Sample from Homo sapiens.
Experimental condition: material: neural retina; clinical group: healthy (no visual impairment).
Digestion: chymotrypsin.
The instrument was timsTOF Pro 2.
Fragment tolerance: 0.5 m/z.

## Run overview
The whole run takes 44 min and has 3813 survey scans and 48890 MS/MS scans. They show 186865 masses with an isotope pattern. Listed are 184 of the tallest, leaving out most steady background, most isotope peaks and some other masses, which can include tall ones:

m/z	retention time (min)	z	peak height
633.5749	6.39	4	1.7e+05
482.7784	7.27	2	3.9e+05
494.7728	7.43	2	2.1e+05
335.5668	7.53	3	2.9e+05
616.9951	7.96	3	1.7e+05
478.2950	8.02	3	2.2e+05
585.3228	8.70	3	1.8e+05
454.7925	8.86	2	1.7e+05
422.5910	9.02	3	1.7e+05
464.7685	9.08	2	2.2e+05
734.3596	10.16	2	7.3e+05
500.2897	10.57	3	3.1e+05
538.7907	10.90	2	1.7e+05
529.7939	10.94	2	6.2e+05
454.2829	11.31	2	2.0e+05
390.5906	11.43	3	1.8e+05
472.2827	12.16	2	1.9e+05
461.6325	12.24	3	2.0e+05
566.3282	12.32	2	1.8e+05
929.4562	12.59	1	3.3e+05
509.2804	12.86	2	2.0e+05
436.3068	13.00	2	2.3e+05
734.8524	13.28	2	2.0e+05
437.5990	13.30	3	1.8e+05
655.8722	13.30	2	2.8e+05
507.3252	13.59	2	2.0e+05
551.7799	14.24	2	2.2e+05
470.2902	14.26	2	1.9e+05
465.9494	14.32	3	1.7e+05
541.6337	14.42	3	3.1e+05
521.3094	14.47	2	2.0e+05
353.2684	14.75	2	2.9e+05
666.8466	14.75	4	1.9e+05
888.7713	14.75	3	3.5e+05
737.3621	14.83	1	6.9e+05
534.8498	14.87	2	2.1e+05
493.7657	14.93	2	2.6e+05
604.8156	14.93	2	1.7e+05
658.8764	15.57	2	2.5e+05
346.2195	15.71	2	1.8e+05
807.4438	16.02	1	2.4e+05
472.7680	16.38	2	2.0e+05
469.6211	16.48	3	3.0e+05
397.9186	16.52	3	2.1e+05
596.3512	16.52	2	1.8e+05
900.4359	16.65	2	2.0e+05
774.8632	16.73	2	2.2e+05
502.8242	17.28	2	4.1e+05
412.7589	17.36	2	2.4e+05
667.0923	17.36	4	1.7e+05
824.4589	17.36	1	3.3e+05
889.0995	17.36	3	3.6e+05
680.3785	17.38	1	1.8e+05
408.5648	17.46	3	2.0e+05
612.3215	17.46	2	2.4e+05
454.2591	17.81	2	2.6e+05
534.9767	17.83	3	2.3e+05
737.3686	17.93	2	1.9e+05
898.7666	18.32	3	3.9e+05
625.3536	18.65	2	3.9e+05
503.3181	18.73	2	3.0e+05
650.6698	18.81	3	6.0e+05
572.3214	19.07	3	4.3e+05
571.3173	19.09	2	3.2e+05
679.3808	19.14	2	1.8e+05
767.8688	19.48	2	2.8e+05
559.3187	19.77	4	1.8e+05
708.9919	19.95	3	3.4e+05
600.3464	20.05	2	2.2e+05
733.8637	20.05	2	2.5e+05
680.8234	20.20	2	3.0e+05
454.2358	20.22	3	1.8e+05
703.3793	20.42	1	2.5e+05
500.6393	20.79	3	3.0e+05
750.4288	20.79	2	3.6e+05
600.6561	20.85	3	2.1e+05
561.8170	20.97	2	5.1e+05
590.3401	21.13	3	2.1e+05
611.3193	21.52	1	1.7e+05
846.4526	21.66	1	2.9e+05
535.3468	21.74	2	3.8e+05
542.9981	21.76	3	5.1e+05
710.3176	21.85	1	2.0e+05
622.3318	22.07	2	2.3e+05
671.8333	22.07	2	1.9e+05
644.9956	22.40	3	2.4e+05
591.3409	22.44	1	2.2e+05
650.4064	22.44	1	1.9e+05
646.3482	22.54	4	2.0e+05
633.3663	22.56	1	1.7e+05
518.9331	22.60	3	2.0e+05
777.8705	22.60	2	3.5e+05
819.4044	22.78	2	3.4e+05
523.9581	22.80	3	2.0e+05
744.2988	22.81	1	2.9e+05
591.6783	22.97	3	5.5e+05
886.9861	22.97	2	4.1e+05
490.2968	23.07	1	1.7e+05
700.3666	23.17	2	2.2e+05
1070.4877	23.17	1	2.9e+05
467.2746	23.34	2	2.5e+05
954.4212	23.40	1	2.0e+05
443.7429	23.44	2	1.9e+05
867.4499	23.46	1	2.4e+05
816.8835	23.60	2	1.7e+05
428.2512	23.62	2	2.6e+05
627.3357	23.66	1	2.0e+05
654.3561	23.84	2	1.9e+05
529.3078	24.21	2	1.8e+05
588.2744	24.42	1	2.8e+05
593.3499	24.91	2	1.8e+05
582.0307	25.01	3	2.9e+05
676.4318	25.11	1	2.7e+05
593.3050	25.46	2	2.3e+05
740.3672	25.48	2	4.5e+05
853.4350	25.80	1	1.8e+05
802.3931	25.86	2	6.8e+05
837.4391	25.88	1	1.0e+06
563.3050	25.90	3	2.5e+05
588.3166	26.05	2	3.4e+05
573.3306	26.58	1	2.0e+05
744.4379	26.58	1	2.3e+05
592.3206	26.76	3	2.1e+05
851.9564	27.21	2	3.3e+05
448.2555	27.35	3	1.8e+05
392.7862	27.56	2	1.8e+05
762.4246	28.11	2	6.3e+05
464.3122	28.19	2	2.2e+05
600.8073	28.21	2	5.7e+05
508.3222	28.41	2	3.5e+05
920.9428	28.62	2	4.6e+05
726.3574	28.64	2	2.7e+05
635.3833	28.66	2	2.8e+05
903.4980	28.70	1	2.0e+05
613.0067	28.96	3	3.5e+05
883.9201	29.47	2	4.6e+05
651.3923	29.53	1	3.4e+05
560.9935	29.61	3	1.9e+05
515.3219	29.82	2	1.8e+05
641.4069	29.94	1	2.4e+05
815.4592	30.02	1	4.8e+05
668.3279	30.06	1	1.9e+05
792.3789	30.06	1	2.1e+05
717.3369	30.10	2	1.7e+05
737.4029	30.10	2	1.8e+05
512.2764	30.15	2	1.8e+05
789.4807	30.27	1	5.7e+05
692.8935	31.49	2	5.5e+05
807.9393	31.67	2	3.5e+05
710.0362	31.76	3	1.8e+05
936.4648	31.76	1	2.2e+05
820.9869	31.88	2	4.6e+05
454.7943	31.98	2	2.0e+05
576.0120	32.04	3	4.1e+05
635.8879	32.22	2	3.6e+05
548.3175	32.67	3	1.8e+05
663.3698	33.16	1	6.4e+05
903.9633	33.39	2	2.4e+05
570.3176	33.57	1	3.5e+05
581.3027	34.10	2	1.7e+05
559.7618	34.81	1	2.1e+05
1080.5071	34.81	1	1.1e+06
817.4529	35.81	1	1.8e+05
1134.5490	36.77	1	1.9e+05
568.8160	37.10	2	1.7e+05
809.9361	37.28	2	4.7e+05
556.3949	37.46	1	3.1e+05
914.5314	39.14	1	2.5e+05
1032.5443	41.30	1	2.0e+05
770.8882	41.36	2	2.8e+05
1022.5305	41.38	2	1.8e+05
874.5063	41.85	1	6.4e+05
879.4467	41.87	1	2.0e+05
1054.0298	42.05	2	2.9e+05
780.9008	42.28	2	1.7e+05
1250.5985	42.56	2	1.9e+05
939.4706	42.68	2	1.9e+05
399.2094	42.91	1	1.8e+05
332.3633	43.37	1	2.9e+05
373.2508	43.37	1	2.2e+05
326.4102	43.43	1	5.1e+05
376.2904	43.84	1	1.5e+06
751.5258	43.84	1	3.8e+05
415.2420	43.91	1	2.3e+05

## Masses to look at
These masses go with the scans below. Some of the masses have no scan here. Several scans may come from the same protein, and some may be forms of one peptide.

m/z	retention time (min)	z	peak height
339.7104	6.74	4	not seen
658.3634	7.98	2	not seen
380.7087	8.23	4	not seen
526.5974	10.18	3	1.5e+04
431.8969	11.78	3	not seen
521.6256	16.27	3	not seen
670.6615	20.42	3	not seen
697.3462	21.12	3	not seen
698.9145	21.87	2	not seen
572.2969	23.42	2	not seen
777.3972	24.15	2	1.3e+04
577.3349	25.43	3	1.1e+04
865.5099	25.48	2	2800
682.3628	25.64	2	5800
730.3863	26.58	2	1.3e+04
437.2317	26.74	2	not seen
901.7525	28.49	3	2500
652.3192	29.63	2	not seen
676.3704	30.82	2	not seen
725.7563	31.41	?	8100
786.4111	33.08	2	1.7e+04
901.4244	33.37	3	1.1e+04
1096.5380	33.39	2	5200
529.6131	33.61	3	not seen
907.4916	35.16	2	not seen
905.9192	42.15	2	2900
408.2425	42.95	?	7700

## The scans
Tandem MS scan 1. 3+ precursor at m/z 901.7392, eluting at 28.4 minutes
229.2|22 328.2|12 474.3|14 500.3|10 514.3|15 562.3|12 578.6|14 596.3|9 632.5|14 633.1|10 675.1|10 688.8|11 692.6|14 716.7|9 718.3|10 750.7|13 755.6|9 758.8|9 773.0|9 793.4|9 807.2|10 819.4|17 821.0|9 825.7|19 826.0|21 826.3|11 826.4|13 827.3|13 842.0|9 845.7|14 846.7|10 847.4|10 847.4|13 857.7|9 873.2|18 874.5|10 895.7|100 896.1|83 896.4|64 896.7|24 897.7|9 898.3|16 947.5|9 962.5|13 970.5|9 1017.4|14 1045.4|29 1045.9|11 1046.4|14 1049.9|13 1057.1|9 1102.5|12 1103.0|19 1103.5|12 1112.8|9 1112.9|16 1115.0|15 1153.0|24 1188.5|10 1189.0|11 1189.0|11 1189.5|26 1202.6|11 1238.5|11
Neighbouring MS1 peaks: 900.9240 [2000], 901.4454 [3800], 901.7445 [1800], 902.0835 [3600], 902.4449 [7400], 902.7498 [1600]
Assigned peaks: 755.6 [y12++], 1017.4 [y17++], 1045.4 [y18++], 1103.0 [y19++], 1153.0 [y20++], 1189.0 [y21++], 1238.5 [y22++], 229.2 [b2], 328.2 [b3], 500.3 [b5], 596.3 [b6-H2O], 895.7 [p-H2O+++]
Assignment: EVVATNGDTHLGGEDFDQRVMEHF, good

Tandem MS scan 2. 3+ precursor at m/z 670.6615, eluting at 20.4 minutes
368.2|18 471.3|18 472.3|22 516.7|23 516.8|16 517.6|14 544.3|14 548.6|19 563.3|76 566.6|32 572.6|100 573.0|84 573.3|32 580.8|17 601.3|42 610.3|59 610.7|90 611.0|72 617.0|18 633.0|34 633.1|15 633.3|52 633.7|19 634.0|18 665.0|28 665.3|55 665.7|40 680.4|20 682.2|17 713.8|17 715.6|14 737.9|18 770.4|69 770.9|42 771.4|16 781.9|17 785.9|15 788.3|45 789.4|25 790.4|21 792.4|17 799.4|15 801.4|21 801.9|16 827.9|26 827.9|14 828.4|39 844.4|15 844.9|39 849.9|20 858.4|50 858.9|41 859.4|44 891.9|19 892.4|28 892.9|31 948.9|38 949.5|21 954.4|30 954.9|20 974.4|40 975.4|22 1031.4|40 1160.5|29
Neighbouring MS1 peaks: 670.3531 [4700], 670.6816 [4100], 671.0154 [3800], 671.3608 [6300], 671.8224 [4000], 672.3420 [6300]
Assigned peaks: 770.9 [y13++], 827.9 [y14++], 948.9 [y16++], 617.0 [b11++], 665.3 [b12++], 858.4 [b15++]
Assignment: LENLQNNHPTAPIIC[Carbamidomethyl]EF, fair

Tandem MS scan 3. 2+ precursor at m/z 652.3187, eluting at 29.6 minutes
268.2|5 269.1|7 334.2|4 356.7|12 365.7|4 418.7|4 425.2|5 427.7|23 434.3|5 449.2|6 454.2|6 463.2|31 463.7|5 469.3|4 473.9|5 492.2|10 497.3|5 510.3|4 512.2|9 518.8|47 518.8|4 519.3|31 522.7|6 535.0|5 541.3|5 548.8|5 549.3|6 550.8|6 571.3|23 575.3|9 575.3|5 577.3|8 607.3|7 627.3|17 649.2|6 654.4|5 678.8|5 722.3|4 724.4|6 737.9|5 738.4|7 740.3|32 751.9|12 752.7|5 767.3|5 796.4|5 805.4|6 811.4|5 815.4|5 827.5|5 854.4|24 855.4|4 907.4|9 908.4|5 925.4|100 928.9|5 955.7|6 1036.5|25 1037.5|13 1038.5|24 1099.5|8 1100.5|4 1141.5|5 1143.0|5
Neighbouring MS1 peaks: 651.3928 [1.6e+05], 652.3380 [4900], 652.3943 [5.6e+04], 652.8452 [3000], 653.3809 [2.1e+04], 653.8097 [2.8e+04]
Assigned peaks: 334.2 [y2], 577.3 [y4], 724.4 [y5], 811.4 [y6], 1036.5 [y8], 518.8 [y8++], 575.3 [y9++], 268.2 [b3], 1099.5 [b10], 1037.5 [y8 isotope], 1100.5 [b10 isotope]
Assignment: GPLPQSFDKEW, good

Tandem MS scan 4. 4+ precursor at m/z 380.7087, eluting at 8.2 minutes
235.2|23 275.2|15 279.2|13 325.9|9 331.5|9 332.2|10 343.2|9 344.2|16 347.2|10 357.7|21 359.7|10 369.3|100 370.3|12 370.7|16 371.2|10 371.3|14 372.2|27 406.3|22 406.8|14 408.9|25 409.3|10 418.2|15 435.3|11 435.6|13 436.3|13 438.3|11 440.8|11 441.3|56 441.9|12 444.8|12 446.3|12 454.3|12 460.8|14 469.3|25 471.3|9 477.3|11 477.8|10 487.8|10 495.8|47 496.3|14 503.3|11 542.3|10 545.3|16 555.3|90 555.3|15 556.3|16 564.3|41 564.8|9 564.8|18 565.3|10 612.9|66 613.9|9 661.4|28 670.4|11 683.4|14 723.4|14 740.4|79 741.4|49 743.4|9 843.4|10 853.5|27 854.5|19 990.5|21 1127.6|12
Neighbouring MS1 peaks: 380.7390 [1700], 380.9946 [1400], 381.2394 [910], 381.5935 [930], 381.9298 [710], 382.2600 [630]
Assigned peaks: 369.3 [y3], 555.3 [y5], 683.4 [y6], 740.4 [y7], 370.7 [y7++], 853.5 [y8], 990.5 [y9], 495.8 [y9++], 1127.6 [y10], 564.3 [y10++], 612.9 [y11++], 661.4 [y12++], 441.3 [y12+++], 723.4 [y7-NH3], 370.3 [y3 isotope], 741.4 [y7 isotope], 854.5 [y8 isotope]
Assignment: TPPPHHIGKGEPRP, firm

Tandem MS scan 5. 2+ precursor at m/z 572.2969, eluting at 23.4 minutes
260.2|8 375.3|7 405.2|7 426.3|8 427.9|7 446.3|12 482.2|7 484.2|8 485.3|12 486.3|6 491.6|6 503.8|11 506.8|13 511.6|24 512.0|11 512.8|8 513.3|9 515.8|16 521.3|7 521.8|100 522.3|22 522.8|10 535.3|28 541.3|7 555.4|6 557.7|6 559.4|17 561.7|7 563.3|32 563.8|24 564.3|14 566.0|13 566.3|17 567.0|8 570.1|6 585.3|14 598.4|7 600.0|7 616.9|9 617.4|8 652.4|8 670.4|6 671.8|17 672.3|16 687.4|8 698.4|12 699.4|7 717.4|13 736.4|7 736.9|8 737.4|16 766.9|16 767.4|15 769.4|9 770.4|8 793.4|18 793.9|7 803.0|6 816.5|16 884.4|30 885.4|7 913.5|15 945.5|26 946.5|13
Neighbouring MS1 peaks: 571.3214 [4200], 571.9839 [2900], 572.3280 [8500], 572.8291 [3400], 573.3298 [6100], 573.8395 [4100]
Assigned peaks: 260.2 [y2], 375.3 [y3], 446.3 [y4], 559.4 [y5], 687.4 [y6], 816.5 [y7], 945.5 [y8], 521.8 [y9++], 585.3 [b5], 698.4 [b6], 769.4 [b7], 884.4 [b8], 541.3 [y5-H2O], 563.3 [p-H2O++], 699.4 [b6 isotope], 885.4 [b8 isotope], 946.5 [y8 isotope]
Assignment: TPEEQLADKL, firm

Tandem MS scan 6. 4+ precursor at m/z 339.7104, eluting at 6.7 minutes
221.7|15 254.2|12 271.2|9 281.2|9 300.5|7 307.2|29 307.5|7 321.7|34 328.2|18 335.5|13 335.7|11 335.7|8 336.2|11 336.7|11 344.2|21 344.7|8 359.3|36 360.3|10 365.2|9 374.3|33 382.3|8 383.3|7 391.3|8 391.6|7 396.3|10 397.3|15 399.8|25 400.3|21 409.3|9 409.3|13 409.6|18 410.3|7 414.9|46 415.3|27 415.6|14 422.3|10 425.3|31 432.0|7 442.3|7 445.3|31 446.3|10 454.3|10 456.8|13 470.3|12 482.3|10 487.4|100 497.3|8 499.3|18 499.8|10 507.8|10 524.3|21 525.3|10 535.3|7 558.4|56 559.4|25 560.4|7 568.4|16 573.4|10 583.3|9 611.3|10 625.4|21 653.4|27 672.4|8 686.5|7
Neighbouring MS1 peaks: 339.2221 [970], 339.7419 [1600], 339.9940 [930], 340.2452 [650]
Assigned peaks: 359.3 [y3], 487.4 [y4], 558.4 [y5], 686.5 [y6], 442.3 [b3], 221.7 [b3++], 499.3 [b8++], 425.3 [b3-NH3], 524.3 [b4-NH3], 360.3 [y3 isotope], 559.4 [y5 isotope]
Assignment: RREVEKAKRAL, firm

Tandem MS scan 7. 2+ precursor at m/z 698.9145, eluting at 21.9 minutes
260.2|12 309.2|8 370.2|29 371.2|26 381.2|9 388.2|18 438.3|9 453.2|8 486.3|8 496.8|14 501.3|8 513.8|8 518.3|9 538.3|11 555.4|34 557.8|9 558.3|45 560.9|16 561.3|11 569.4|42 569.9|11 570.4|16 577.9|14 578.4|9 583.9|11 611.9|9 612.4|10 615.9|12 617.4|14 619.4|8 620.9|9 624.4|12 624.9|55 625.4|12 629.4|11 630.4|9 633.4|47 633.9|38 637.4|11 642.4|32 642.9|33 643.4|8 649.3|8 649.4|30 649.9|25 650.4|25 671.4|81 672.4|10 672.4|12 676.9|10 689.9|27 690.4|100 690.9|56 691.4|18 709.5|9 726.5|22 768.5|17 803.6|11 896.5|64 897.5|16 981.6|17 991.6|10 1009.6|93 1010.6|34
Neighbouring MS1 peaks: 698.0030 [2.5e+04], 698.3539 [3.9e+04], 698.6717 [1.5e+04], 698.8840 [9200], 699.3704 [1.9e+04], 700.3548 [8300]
Assigned peaks: 260.2 [y2], 388.2 [y3], 501.3 [y4], 629.4 [y5], 726.5 [y6], 620.9 [y11++], 649.4 [y12++], 558.3 [b6], 671.4 [b7], 768.5 [b8], 896.5 [b9], 1009.6 [b10], 569.4 [b11++], 633.4 [b12++], 370.2 [y3-H2O], 612.4 [y5-NH3], 709.5 [y6-NH3], 991.6 [b10-H2O], 689.9 [p-H2O++], 672.4 [b7 isotope], 897.5 [b9 isotope], 1010.6 [b10 isotope]
Assignment: VGGSTRIPKIQQL, firm

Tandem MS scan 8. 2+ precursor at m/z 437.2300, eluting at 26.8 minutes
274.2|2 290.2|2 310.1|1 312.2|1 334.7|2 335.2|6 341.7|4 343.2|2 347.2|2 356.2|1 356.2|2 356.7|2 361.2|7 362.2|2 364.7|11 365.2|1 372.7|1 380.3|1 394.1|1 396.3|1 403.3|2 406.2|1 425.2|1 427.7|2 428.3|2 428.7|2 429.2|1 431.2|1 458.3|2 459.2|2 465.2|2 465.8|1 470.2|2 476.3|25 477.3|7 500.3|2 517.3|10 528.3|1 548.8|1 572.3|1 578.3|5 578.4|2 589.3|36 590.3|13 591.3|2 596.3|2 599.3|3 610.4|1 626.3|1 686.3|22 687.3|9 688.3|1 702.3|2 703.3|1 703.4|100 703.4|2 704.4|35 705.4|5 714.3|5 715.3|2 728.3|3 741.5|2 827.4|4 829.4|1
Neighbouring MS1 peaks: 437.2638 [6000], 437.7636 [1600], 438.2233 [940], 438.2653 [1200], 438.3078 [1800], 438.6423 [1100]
Assigned peaks: 361.2 [y2], 476.3 [y3], 589.3 [y4], 703.4 [y5], 686.3 [y5-NH3], 428.3 [p-H2O++], 362.2 [y2 isotope], 477.3 [y3 isotope], 590.3 [y4 isotope], 687.3 [y5-NH3 isotope]
Assignment: GLNIDRW, firm

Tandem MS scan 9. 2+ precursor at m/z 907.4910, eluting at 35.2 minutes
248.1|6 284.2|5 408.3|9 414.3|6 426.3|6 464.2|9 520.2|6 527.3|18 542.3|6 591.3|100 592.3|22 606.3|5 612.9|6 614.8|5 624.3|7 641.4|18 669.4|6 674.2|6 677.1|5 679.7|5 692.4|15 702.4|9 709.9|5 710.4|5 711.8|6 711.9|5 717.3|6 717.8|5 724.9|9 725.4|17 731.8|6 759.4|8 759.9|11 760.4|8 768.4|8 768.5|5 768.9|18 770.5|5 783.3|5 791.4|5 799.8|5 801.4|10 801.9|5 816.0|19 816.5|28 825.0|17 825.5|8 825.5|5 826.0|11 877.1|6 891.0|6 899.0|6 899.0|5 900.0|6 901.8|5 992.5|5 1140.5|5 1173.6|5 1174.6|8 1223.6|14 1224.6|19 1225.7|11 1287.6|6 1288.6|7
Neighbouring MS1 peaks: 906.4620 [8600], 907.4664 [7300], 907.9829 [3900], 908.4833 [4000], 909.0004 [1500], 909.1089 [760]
Assigned peaks: 591.3 [y5], 692.4 [y6], 791.4 [y7], 1173.6 [y10], 1287.6 [y11], 801.4 [y14++], 414.3 [b4], 527.3 [b5], 641.4 [b6], 1223.6 [b11], 724.9 [b13++], 825.0 [b15++], 624.3 [b6-NH3], 710.4 [a7], 592.3 [y5 isotope]
Assignment: LVSNLNPERVTPQSLF, firm

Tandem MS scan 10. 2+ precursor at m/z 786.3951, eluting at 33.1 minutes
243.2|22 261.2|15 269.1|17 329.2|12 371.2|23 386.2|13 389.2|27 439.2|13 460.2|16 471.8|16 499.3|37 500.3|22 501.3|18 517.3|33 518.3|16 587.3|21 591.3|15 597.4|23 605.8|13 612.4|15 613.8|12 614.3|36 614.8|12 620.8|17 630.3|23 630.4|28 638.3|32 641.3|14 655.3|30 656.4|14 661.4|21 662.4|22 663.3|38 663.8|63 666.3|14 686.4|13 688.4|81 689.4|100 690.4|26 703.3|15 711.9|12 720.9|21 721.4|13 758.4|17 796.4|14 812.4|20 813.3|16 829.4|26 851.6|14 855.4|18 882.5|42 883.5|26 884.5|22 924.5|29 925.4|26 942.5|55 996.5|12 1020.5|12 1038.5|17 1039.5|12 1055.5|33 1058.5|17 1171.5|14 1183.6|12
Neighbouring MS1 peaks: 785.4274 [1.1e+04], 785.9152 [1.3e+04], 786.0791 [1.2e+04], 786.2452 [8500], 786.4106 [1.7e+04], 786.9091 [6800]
Assigned peaks: 261.2 [y2], 389.2 [y3], 517.3 [y4], 630.4 [y5], 329.2 [b3], 587.3 [b5], 829.4 [b7], 942.5 [b8], 1055.5 [b9], 1183.6 [b10], 243.2 [y2-H2O], 371.2 [y3-H2O], 499.3 [y4-H2O], 612.4 [y5-H2O], 812.4 [b7-NH3], 924.5 [b8-H2O], 1038.5 [b9-NH3], 1039.5 [b9-NH3 isotope]
Assignment: SLQEENQLLQQEL, firm

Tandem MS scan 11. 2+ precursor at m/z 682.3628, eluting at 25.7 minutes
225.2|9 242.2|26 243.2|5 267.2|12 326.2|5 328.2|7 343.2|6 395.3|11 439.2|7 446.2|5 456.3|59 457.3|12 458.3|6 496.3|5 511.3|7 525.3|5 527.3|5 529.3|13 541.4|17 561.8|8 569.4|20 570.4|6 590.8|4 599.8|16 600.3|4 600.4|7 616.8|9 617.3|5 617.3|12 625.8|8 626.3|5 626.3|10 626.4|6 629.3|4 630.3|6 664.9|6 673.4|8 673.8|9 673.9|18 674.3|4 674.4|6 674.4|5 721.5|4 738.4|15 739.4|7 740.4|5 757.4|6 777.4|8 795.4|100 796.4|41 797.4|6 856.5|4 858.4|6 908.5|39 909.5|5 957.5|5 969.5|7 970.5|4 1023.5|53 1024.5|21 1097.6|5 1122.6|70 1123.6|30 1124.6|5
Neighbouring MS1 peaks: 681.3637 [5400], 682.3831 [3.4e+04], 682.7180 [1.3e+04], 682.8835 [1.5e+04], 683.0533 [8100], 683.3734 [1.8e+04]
Assigned peaks: 267.2 [y2], 395.3 [y3], 496.3 [y4], 738.4 [y7], 795.4 [y8], 908.5 [y9], 1023.5 [y10], 1122.6 [y11], 561.8 [y11++], 625.8 [y12++], 242.2 [b2], 456.3 [b4], 569.4 [b5], 626.3 [b6], 740.4 [b8], 969.5 [b10], 1097.6 [b11], 599.8 [b12++], 777.4 [y8-H2O], 616.8 [y12-H2O++], 225.2 [b2-NH3], 439.2 [b4-NH3], 541.4 [a5], 673.4 [p-H2O++], 457.3 [b4 isotope], 570.4 [b5 isotope], 739.4 [y7 isotope], 796.4 [y8 isotope], 909.5 [y9 isotope], 970.5 [b10 isotope], 1024.5 [y10 isotope], 1123.6 [y11 isotope]
Assignment: IQVDIGGGQTKTF, firm

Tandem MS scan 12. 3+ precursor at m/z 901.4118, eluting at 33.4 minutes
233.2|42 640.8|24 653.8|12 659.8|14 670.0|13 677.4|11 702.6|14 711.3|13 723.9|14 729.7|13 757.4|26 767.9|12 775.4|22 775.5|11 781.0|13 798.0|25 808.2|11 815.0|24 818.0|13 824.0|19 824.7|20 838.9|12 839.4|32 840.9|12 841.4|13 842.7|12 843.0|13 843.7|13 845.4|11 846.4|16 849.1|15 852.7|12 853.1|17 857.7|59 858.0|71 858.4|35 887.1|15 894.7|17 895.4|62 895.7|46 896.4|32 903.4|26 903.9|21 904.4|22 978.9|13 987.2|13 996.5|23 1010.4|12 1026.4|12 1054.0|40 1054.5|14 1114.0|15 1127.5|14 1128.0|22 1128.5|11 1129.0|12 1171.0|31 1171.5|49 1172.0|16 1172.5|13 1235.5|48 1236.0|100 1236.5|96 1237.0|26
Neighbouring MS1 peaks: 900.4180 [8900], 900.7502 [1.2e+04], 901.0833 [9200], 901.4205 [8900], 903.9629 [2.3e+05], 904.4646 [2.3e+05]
Assigned peaks: 233.2 [y2], 711.3 [y6], 1026.4 [y9], 843.7 [y21+++], 757.4 [b13++], 839.4 [b14++], 903.4 [b15++], 996.5 [b17++], 1054.0 [b18++], 1128.0 [b19++], 1171.5 [b20++], 1236.0 [b21++], 858.0 [b22+++], 895.4 [p-H2O+++]
Assignment: SSQHQARIEIESFYEGEDFSETL, good

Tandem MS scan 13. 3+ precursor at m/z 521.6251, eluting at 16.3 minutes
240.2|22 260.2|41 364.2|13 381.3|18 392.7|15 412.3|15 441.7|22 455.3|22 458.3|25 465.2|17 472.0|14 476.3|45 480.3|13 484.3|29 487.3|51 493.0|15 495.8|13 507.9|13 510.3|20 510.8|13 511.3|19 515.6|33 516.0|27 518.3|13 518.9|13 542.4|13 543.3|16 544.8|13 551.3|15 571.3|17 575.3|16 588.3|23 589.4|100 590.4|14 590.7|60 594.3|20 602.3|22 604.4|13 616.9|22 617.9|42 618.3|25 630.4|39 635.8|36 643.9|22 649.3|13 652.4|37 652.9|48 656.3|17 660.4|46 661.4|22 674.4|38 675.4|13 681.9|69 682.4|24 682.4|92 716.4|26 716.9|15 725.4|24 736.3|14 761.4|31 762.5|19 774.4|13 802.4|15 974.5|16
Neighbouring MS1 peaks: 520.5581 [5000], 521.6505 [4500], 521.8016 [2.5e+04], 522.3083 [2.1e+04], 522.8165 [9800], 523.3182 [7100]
Assigned peaks: 260.2 [y2], 476.3 [y4], 589.4 [y5], 660.4 [y6], 761.4 [y7], 381.3 [y7++], 617.9 [y11++], 681.9 [y12++], 458.3 [b4], 674.4 [b6], 802.4 [b7], 974.5 [b9], 652.4 [b12++], 716.4 [b13++], 571.3 [y5-H2O], 656.3 [b6-H2O], 515.6 [p-H2O+++], 590.4 [y5 isotope], 661.4 [y6 isotope], 675.4 [b6 isotope], 762.5 [y7 isotope]
Assignment: SLKESEKTALSEKL, firm

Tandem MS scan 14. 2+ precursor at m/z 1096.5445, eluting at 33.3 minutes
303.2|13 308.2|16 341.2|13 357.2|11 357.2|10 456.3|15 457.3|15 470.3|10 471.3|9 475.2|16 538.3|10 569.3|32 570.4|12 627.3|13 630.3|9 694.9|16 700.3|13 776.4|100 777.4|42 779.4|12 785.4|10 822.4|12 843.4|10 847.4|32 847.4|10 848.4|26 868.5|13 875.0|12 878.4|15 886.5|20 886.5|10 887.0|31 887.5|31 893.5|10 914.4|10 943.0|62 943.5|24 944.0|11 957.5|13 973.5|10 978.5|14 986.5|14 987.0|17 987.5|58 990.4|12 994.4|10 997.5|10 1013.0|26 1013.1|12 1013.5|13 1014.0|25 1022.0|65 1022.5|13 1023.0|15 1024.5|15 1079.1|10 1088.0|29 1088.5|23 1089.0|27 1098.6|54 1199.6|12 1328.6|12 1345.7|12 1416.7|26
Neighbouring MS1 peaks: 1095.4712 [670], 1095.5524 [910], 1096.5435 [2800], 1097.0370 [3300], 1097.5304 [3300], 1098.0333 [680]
Assigned peaks: 308.2 [y3], 776.4 [y7], 847.4 [y8], 994.4 [y9], 341.2 [b3], 456.3 [b4], 569.3 [b5], 868.5 [b9], 1345.7 [b13], 1416.7 [b14], 943.0 [b18++], 1022.0 [b20++], 1328.6 [b13-NH3], 570.4 [b5 isotope], 777.4 [y7 isotope]
Assignment: IQVDIGGGQTKTFAPEEISAM, firm

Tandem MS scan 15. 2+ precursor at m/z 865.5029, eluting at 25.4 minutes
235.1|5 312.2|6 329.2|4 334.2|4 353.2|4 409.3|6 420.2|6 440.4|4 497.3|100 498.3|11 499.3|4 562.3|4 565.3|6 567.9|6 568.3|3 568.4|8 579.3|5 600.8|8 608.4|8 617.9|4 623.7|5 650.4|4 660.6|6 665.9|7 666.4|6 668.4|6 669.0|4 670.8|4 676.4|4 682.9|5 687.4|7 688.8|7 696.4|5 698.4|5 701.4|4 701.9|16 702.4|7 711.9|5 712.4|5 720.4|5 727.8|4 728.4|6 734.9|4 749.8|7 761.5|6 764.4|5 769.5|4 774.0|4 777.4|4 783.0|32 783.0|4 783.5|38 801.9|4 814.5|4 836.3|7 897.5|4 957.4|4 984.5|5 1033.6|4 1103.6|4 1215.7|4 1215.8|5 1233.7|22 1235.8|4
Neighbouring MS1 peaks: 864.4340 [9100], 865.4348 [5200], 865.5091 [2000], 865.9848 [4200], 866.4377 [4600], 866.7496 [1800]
Assigned peaks: 329.2 [y2], 497.3 [y4], 1103.6 [y10], 764.4 [b7], 1033.6 [b10], 1233.7 [b12], 783.0 [b15++], 409.3 [b4-H2O], 1215.8 [b12-H2O], 498.3 [y4 isotope]
Assignment: LGKKVTHAVVTVPAYF, firm

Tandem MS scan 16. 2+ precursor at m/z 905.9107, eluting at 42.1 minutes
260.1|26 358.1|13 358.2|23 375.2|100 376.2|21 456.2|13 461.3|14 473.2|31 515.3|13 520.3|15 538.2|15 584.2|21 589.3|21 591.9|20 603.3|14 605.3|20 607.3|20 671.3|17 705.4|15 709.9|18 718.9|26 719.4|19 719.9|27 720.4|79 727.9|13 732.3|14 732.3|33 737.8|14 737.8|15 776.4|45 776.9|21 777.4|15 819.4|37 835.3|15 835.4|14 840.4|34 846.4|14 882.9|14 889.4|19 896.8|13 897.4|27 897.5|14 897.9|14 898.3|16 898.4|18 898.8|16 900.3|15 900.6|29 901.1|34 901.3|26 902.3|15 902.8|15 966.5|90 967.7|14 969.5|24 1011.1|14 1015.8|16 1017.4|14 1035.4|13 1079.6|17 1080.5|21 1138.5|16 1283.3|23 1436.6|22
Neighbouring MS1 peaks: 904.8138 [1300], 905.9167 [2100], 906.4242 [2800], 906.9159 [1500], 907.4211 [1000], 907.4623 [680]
Assigned peaks: 605.3 [y5], 720.4 [y6], 819.4 [y7], 966.5 [y8], 1079.6 [y9], 1436.6 [y12], 718.9 [y12++], 776.4 [y13++], 375.2 [b3], 603.3 [b5], 732.3 [b6], 358.2 [b3-NH3], 260.1 [b2 or y2], 840.4 [y14++ or b14++], 896.8 [p-H2O++], 376.2 [b3 isotope], 967.7 [y8 isotope]
Assignment: MQDPMEIFVDDETKL, firm

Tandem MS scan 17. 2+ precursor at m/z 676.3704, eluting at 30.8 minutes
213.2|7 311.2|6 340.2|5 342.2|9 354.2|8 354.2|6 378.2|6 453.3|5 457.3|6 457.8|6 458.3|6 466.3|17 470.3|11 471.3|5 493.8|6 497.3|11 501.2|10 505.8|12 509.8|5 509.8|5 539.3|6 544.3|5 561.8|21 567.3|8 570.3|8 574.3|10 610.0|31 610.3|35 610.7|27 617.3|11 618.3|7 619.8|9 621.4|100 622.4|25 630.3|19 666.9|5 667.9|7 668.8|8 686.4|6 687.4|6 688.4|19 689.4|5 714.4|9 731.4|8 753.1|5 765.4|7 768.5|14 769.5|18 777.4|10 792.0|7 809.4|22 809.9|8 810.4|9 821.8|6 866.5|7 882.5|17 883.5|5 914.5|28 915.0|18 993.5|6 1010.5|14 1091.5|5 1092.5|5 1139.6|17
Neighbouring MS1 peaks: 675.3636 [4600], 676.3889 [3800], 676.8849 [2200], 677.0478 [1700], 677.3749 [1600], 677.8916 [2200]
Assigned peaks: 340.2 [y3], 621.4 [y6], 311.2 [y6++], 768.5 [y7], 882.5 [y8], 1010.5 [y9], 505.8 [y9++], 1139.6 [y10], 570.3 [y10++], 619.8 [y11++], 213.2 [b2], 342.2 [b3], 470.3 [b4], 731.4 [b6], 993.5 [y9-NH3], 567.3 [b5-NH3], 714.4 [b6-NH3], 622.4 [y6 isotope], 883.5 [y8 isotope]
Assignment: LVEQNFPAIAIH, firm

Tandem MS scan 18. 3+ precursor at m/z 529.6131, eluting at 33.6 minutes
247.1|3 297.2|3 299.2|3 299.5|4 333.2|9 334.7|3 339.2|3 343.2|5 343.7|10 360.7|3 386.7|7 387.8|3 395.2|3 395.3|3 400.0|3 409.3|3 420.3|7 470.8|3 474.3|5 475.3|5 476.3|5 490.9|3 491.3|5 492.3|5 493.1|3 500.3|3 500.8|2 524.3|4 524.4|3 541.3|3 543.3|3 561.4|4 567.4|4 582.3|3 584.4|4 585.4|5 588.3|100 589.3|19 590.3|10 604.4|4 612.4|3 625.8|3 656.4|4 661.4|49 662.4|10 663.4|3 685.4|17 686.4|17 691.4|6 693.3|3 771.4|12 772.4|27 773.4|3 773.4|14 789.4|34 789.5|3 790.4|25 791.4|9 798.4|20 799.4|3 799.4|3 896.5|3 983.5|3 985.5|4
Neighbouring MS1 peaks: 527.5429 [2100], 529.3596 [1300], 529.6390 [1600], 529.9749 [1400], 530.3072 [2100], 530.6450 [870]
Assigned peaks: 333.2 [y2], 420.3 [y3], 604.4 [y5], 661.4 [y6], 789.4 [y7], 395.3 [y7++], 500.3 [y9++], 247.1 [b2], 588.3 [b5], 685.4 [b6], 798.4 [b7], 983.5 [b9], 584.4 [b11++], 771.4 [y7-H2O], 772.4 [y7-NH3], 589.3 [b5 isotope], 662.4 [y6 isotope], 773.4 [y7-NH3 isotope], 799.4 [b7 isotope]
Assignment: DMKVNPIQGLASKW, firm

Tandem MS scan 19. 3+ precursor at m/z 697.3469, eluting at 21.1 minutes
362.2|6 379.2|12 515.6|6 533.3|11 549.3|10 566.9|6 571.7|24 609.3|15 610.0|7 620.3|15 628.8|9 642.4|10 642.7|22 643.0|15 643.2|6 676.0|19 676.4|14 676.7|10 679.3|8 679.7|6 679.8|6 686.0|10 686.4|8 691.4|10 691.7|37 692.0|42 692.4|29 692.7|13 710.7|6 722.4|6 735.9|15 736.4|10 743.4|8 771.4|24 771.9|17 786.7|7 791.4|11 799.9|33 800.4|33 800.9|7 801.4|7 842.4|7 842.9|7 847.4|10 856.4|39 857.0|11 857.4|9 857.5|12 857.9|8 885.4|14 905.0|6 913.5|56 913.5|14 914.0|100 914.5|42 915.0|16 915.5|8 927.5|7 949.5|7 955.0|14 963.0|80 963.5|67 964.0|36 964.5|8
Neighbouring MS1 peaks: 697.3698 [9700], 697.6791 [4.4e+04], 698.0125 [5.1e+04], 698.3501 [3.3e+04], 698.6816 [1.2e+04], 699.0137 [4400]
Assigned peaks: 379.2 [y3], 549.3 [y5], 620.3 [y6], 885.4 [b8], 628.8 [b12++], 679.3 [b13++], 735.9 [b14++], 771.4 [b15++], 799.9 [b16++], 856.4 [b17++], 913.5 [b18++], 963.0 [b19++], 362.2 [y3-NH3], 691.7 [p-H2O+++]
Assignment: NDAQRQATKDAGTIAGLNVM[Oxidation], good

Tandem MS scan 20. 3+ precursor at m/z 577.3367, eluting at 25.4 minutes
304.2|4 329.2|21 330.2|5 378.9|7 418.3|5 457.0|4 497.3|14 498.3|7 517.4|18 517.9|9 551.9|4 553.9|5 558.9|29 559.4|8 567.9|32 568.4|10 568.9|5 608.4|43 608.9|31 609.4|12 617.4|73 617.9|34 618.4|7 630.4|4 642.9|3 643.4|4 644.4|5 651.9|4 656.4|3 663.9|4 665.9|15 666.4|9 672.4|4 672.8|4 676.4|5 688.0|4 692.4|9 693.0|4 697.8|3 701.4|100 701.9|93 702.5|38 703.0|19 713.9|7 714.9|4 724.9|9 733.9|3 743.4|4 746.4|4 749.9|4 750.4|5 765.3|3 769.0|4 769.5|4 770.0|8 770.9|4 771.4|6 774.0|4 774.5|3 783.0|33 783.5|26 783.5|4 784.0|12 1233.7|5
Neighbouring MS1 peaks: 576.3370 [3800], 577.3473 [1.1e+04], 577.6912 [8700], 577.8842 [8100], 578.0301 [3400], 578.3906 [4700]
The same neutral mass as scan 15, in a different charge state and at about the same time. Shared peaks include scan 15's b12, b15++, y2 and y4.
Assigned peaks: 329.2 [y2], 497.3 [y4], 418.3 [b8++], 517.4 [b10++], 567.9 [b11++], 1233.7 [b12], 617.4 [b12++], 665.9 [b13++], 701.4 [b14++], 783.0 [b15++], 746.4 [b7-H2O], 558.9 [b11-H2O++], 608.4 [b12-H2O++], 692.4 [b14-H2O++]
Assignment: LGKKVTHAVVTVPAYF, firm

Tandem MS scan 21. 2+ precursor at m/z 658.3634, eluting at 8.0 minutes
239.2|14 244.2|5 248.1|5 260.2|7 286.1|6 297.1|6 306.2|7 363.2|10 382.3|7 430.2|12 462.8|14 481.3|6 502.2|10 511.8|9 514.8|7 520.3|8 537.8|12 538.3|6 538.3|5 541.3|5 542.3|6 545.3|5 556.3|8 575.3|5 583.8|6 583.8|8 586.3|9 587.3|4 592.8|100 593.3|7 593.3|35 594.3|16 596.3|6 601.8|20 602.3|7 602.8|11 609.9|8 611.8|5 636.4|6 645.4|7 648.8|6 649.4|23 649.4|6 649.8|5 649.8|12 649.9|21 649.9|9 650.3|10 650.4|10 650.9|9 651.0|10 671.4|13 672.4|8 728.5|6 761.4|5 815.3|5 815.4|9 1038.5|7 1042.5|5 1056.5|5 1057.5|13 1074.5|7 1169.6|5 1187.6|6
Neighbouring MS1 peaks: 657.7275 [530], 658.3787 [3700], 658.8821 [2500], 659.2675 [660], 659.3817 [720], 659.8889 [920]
Assigned peaks: 260.2 [y2], 645.4 [y5], 502.2 [y8++], 1074.5 [y9], 537.8 [y9++], 1187.6 [y10], 556.3 [b5], 671.4 [b6], 592.8 [b10++], 1057.5 [y9-NH3], 1169.6 [y10-H2O], 538.3 [b5-H2O], 1038.5 [b9-H2O], 649.4 [p-H2O++]
Assignment: KLANEDKEQKL, firm

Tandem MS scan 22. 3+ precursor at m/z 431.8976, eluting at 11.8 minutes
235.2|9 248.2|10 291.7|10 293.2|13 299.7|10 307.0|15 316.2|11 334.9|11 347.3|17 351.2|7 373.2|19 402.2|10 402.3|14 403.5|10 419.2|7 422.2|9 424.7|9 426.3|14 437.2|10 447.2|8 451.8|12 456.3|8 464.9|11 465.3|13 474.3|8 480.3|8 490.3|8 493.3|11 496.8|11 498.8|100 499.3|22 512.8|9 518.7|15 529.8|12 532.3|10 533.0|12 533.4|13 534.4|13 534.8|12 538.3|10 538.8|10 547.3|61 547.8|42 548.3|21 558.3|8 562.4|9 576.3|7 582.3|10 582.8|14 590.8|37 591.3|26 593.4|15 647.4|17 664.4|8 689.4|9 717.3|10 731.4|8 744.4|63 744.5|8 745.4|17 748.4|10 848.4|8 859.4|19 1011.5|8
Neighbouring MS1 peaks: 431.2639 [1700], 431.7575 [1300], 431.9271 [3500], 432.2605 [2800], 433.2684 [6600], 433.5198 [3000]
Assigned peaks: 248.2 [y2], 347.3 [y3], 533.4 [y5], 744.4 [y7], 859.4 [y8], 498.8 [y9++], 547.3 [y10++], 590.8 [y11++], 848.4 [b8], 424.7 [b8++], 474.3 [b9++], 532.3 [b5-H2O], 465.3 [b9-H2O++], 647.4 [y6 or b6], 426.3 [p-H2O+++]
Assignment: LSPHDPNSVVTK, firm

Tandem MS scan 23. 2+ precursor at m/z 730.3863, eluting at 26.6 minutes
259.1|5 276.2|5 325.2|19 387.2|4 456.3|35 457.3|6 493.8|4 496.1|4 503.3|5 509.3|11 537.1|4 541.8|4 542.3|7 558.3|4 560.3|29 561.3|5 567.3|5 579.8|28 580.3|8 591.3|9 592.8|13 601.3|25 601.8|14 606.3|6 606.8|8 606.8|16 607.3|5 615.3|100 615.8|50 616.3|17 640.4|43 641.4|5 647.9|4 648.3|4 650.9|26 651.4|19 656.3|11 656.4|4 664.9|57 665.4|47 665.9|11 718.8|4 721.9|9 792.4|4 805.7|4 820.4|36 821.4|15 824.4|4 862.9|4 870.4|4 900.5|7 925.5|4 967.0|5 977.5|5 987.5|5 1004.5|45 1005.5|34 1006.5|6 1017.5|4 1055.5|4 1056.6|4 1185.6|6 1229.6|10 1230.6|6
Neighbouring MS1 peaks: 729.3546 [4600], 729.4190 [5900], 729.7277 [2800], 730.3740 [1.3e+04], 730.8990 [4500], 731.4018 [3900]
Assigned peaks: 456.3 [y5], 640.4 [y7], 1056.6 [y10], 592.8 [y11++], 276.2 [b2], 560.3 [b4], 820.4 [b6], 1004.5 [b8], 579.8 [b10++], 1229.6 [b11], 615.3 [b11++], 664.9 [b12++], 259.1 [b2-NH3], 387.2 [b3-NH3], 542.3 [b4-H2O], 987.5 [b8-NH3], 792.4 [a6], 457.3 [y5 isotope], 561.3 [b4 isotope], 641.4 [y7 isotope], 821.4 [b6 isotope], 1005.5 [b8 isotope], 1230.6 [b11 isotope]
Assignment: FQQRPYPSPGAVL, firm

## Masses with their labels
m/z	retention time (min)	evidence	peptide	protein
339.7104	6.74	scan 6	RREVEKAKRAL	HSPA5
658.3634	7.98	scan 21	KLANEDKEQKL	CROCC
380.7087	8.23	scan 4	TPPPHHIGKGEPRP	NDUFS5
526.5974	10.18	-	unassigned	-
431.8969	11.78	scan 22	LSPHDPNSVVTK	PQBP1
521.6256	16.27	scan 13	SLKESEKTALSEKL	CROCC
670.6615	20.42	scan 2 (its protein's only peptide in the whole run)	LENLQNNHPTAPIIC[Carbamidomethyl]EF (uncertain)	ATP8A1, if the peptide is right (rests on one peptide)
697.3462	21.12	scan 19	NDAQRQATKDAGTIAGLNVM[Oxidation]	HSPA5
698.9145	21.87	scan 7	VGGSTRIPKIQQL	HSPA5
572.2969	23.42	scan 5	TPEEQLADKL	EIF3J
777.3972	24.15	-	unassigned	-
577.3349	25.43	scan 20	LGKKVTHAVVTVPAYF	HSPA5
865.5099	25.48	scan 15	LGKKVTHAVVTVPAYF	HSPA5
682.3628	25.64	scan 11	IQVDIGGGQTKTF	HSPA5
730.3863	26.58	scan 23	FQQRPYPSPGAVL	PQBP1
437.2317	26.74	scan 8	GLNIDRW	NDUFS5
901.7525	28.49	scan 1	EVVATNGDTHLGGEDFDQRVMEHF	HSPA5
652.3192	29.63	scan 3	GPLPQSFDKEW	COX4I1
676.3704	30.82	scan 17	LVEQNFPAIAIH	DDX39B (or a close relative)
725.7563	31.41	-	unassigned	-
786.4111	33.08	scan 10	SLQEENQLLQQEL	CROCC
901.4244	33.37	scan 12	SSQHQARIEIESFYEGEDFSETL	HSPA5
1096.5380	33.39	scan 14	IQVDIGGGQTKTFAPEEISAM	HSPA5
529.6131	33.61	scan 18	DMKVNPIQGLASKW	COX4I1
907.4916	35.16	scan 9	LVSNLNPERVTPQSLF	PTBP1
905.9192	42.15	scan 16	MQDPMEIFVDDETKL	DDX39B
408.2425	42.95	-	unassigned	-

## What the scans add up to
- Scans 1, 6, 7, 11, 12, 14, 15, 19 and 20: 8 peptides of Endoplasmic reticulum chaperone BiP (HSPA5, P11021). These scans cover residues 128-148, 161-196, 243-266, 289-322 and 362-374 of its 654 residues.
- Scans 3 and 18: 2 peptides of Cytochrome c oxidase subunit 4 isoform 1, mitochondrial (COX4I1, P13073). These scans cover residues 127-137 and 147-160 of its 169 residues.
- Scans 4 and 8: 2 peptides of NADH dehydrogenase [ubiquinone] iron-sulfur protein 5 (NDUFS5, O43920). These scans cover residues 11-17 and 93-106 of its 106 residues.
- Scans 10, 13 and 21: 3 peptides of Rootletin (CROCC, Q5TZA2). These scans cover residues 78-90, 1065-1078 and 1237-1247 of its 2017 residues.
- Scans 16 and 17: 2 peptides of Spliceosome RNA helicase DDX39B (DDX39B, Q13838). These scans cover residues 243-257 and 307-318 of its 428 residues. 1 of the peptides could also come from a close relative.
- Scans 22 and 23: 2 peptides of Polyglutamine-binding protein 1 (PQBP1, O60828). These scans cover residues 76-87 and 240-252 of its 265 residues.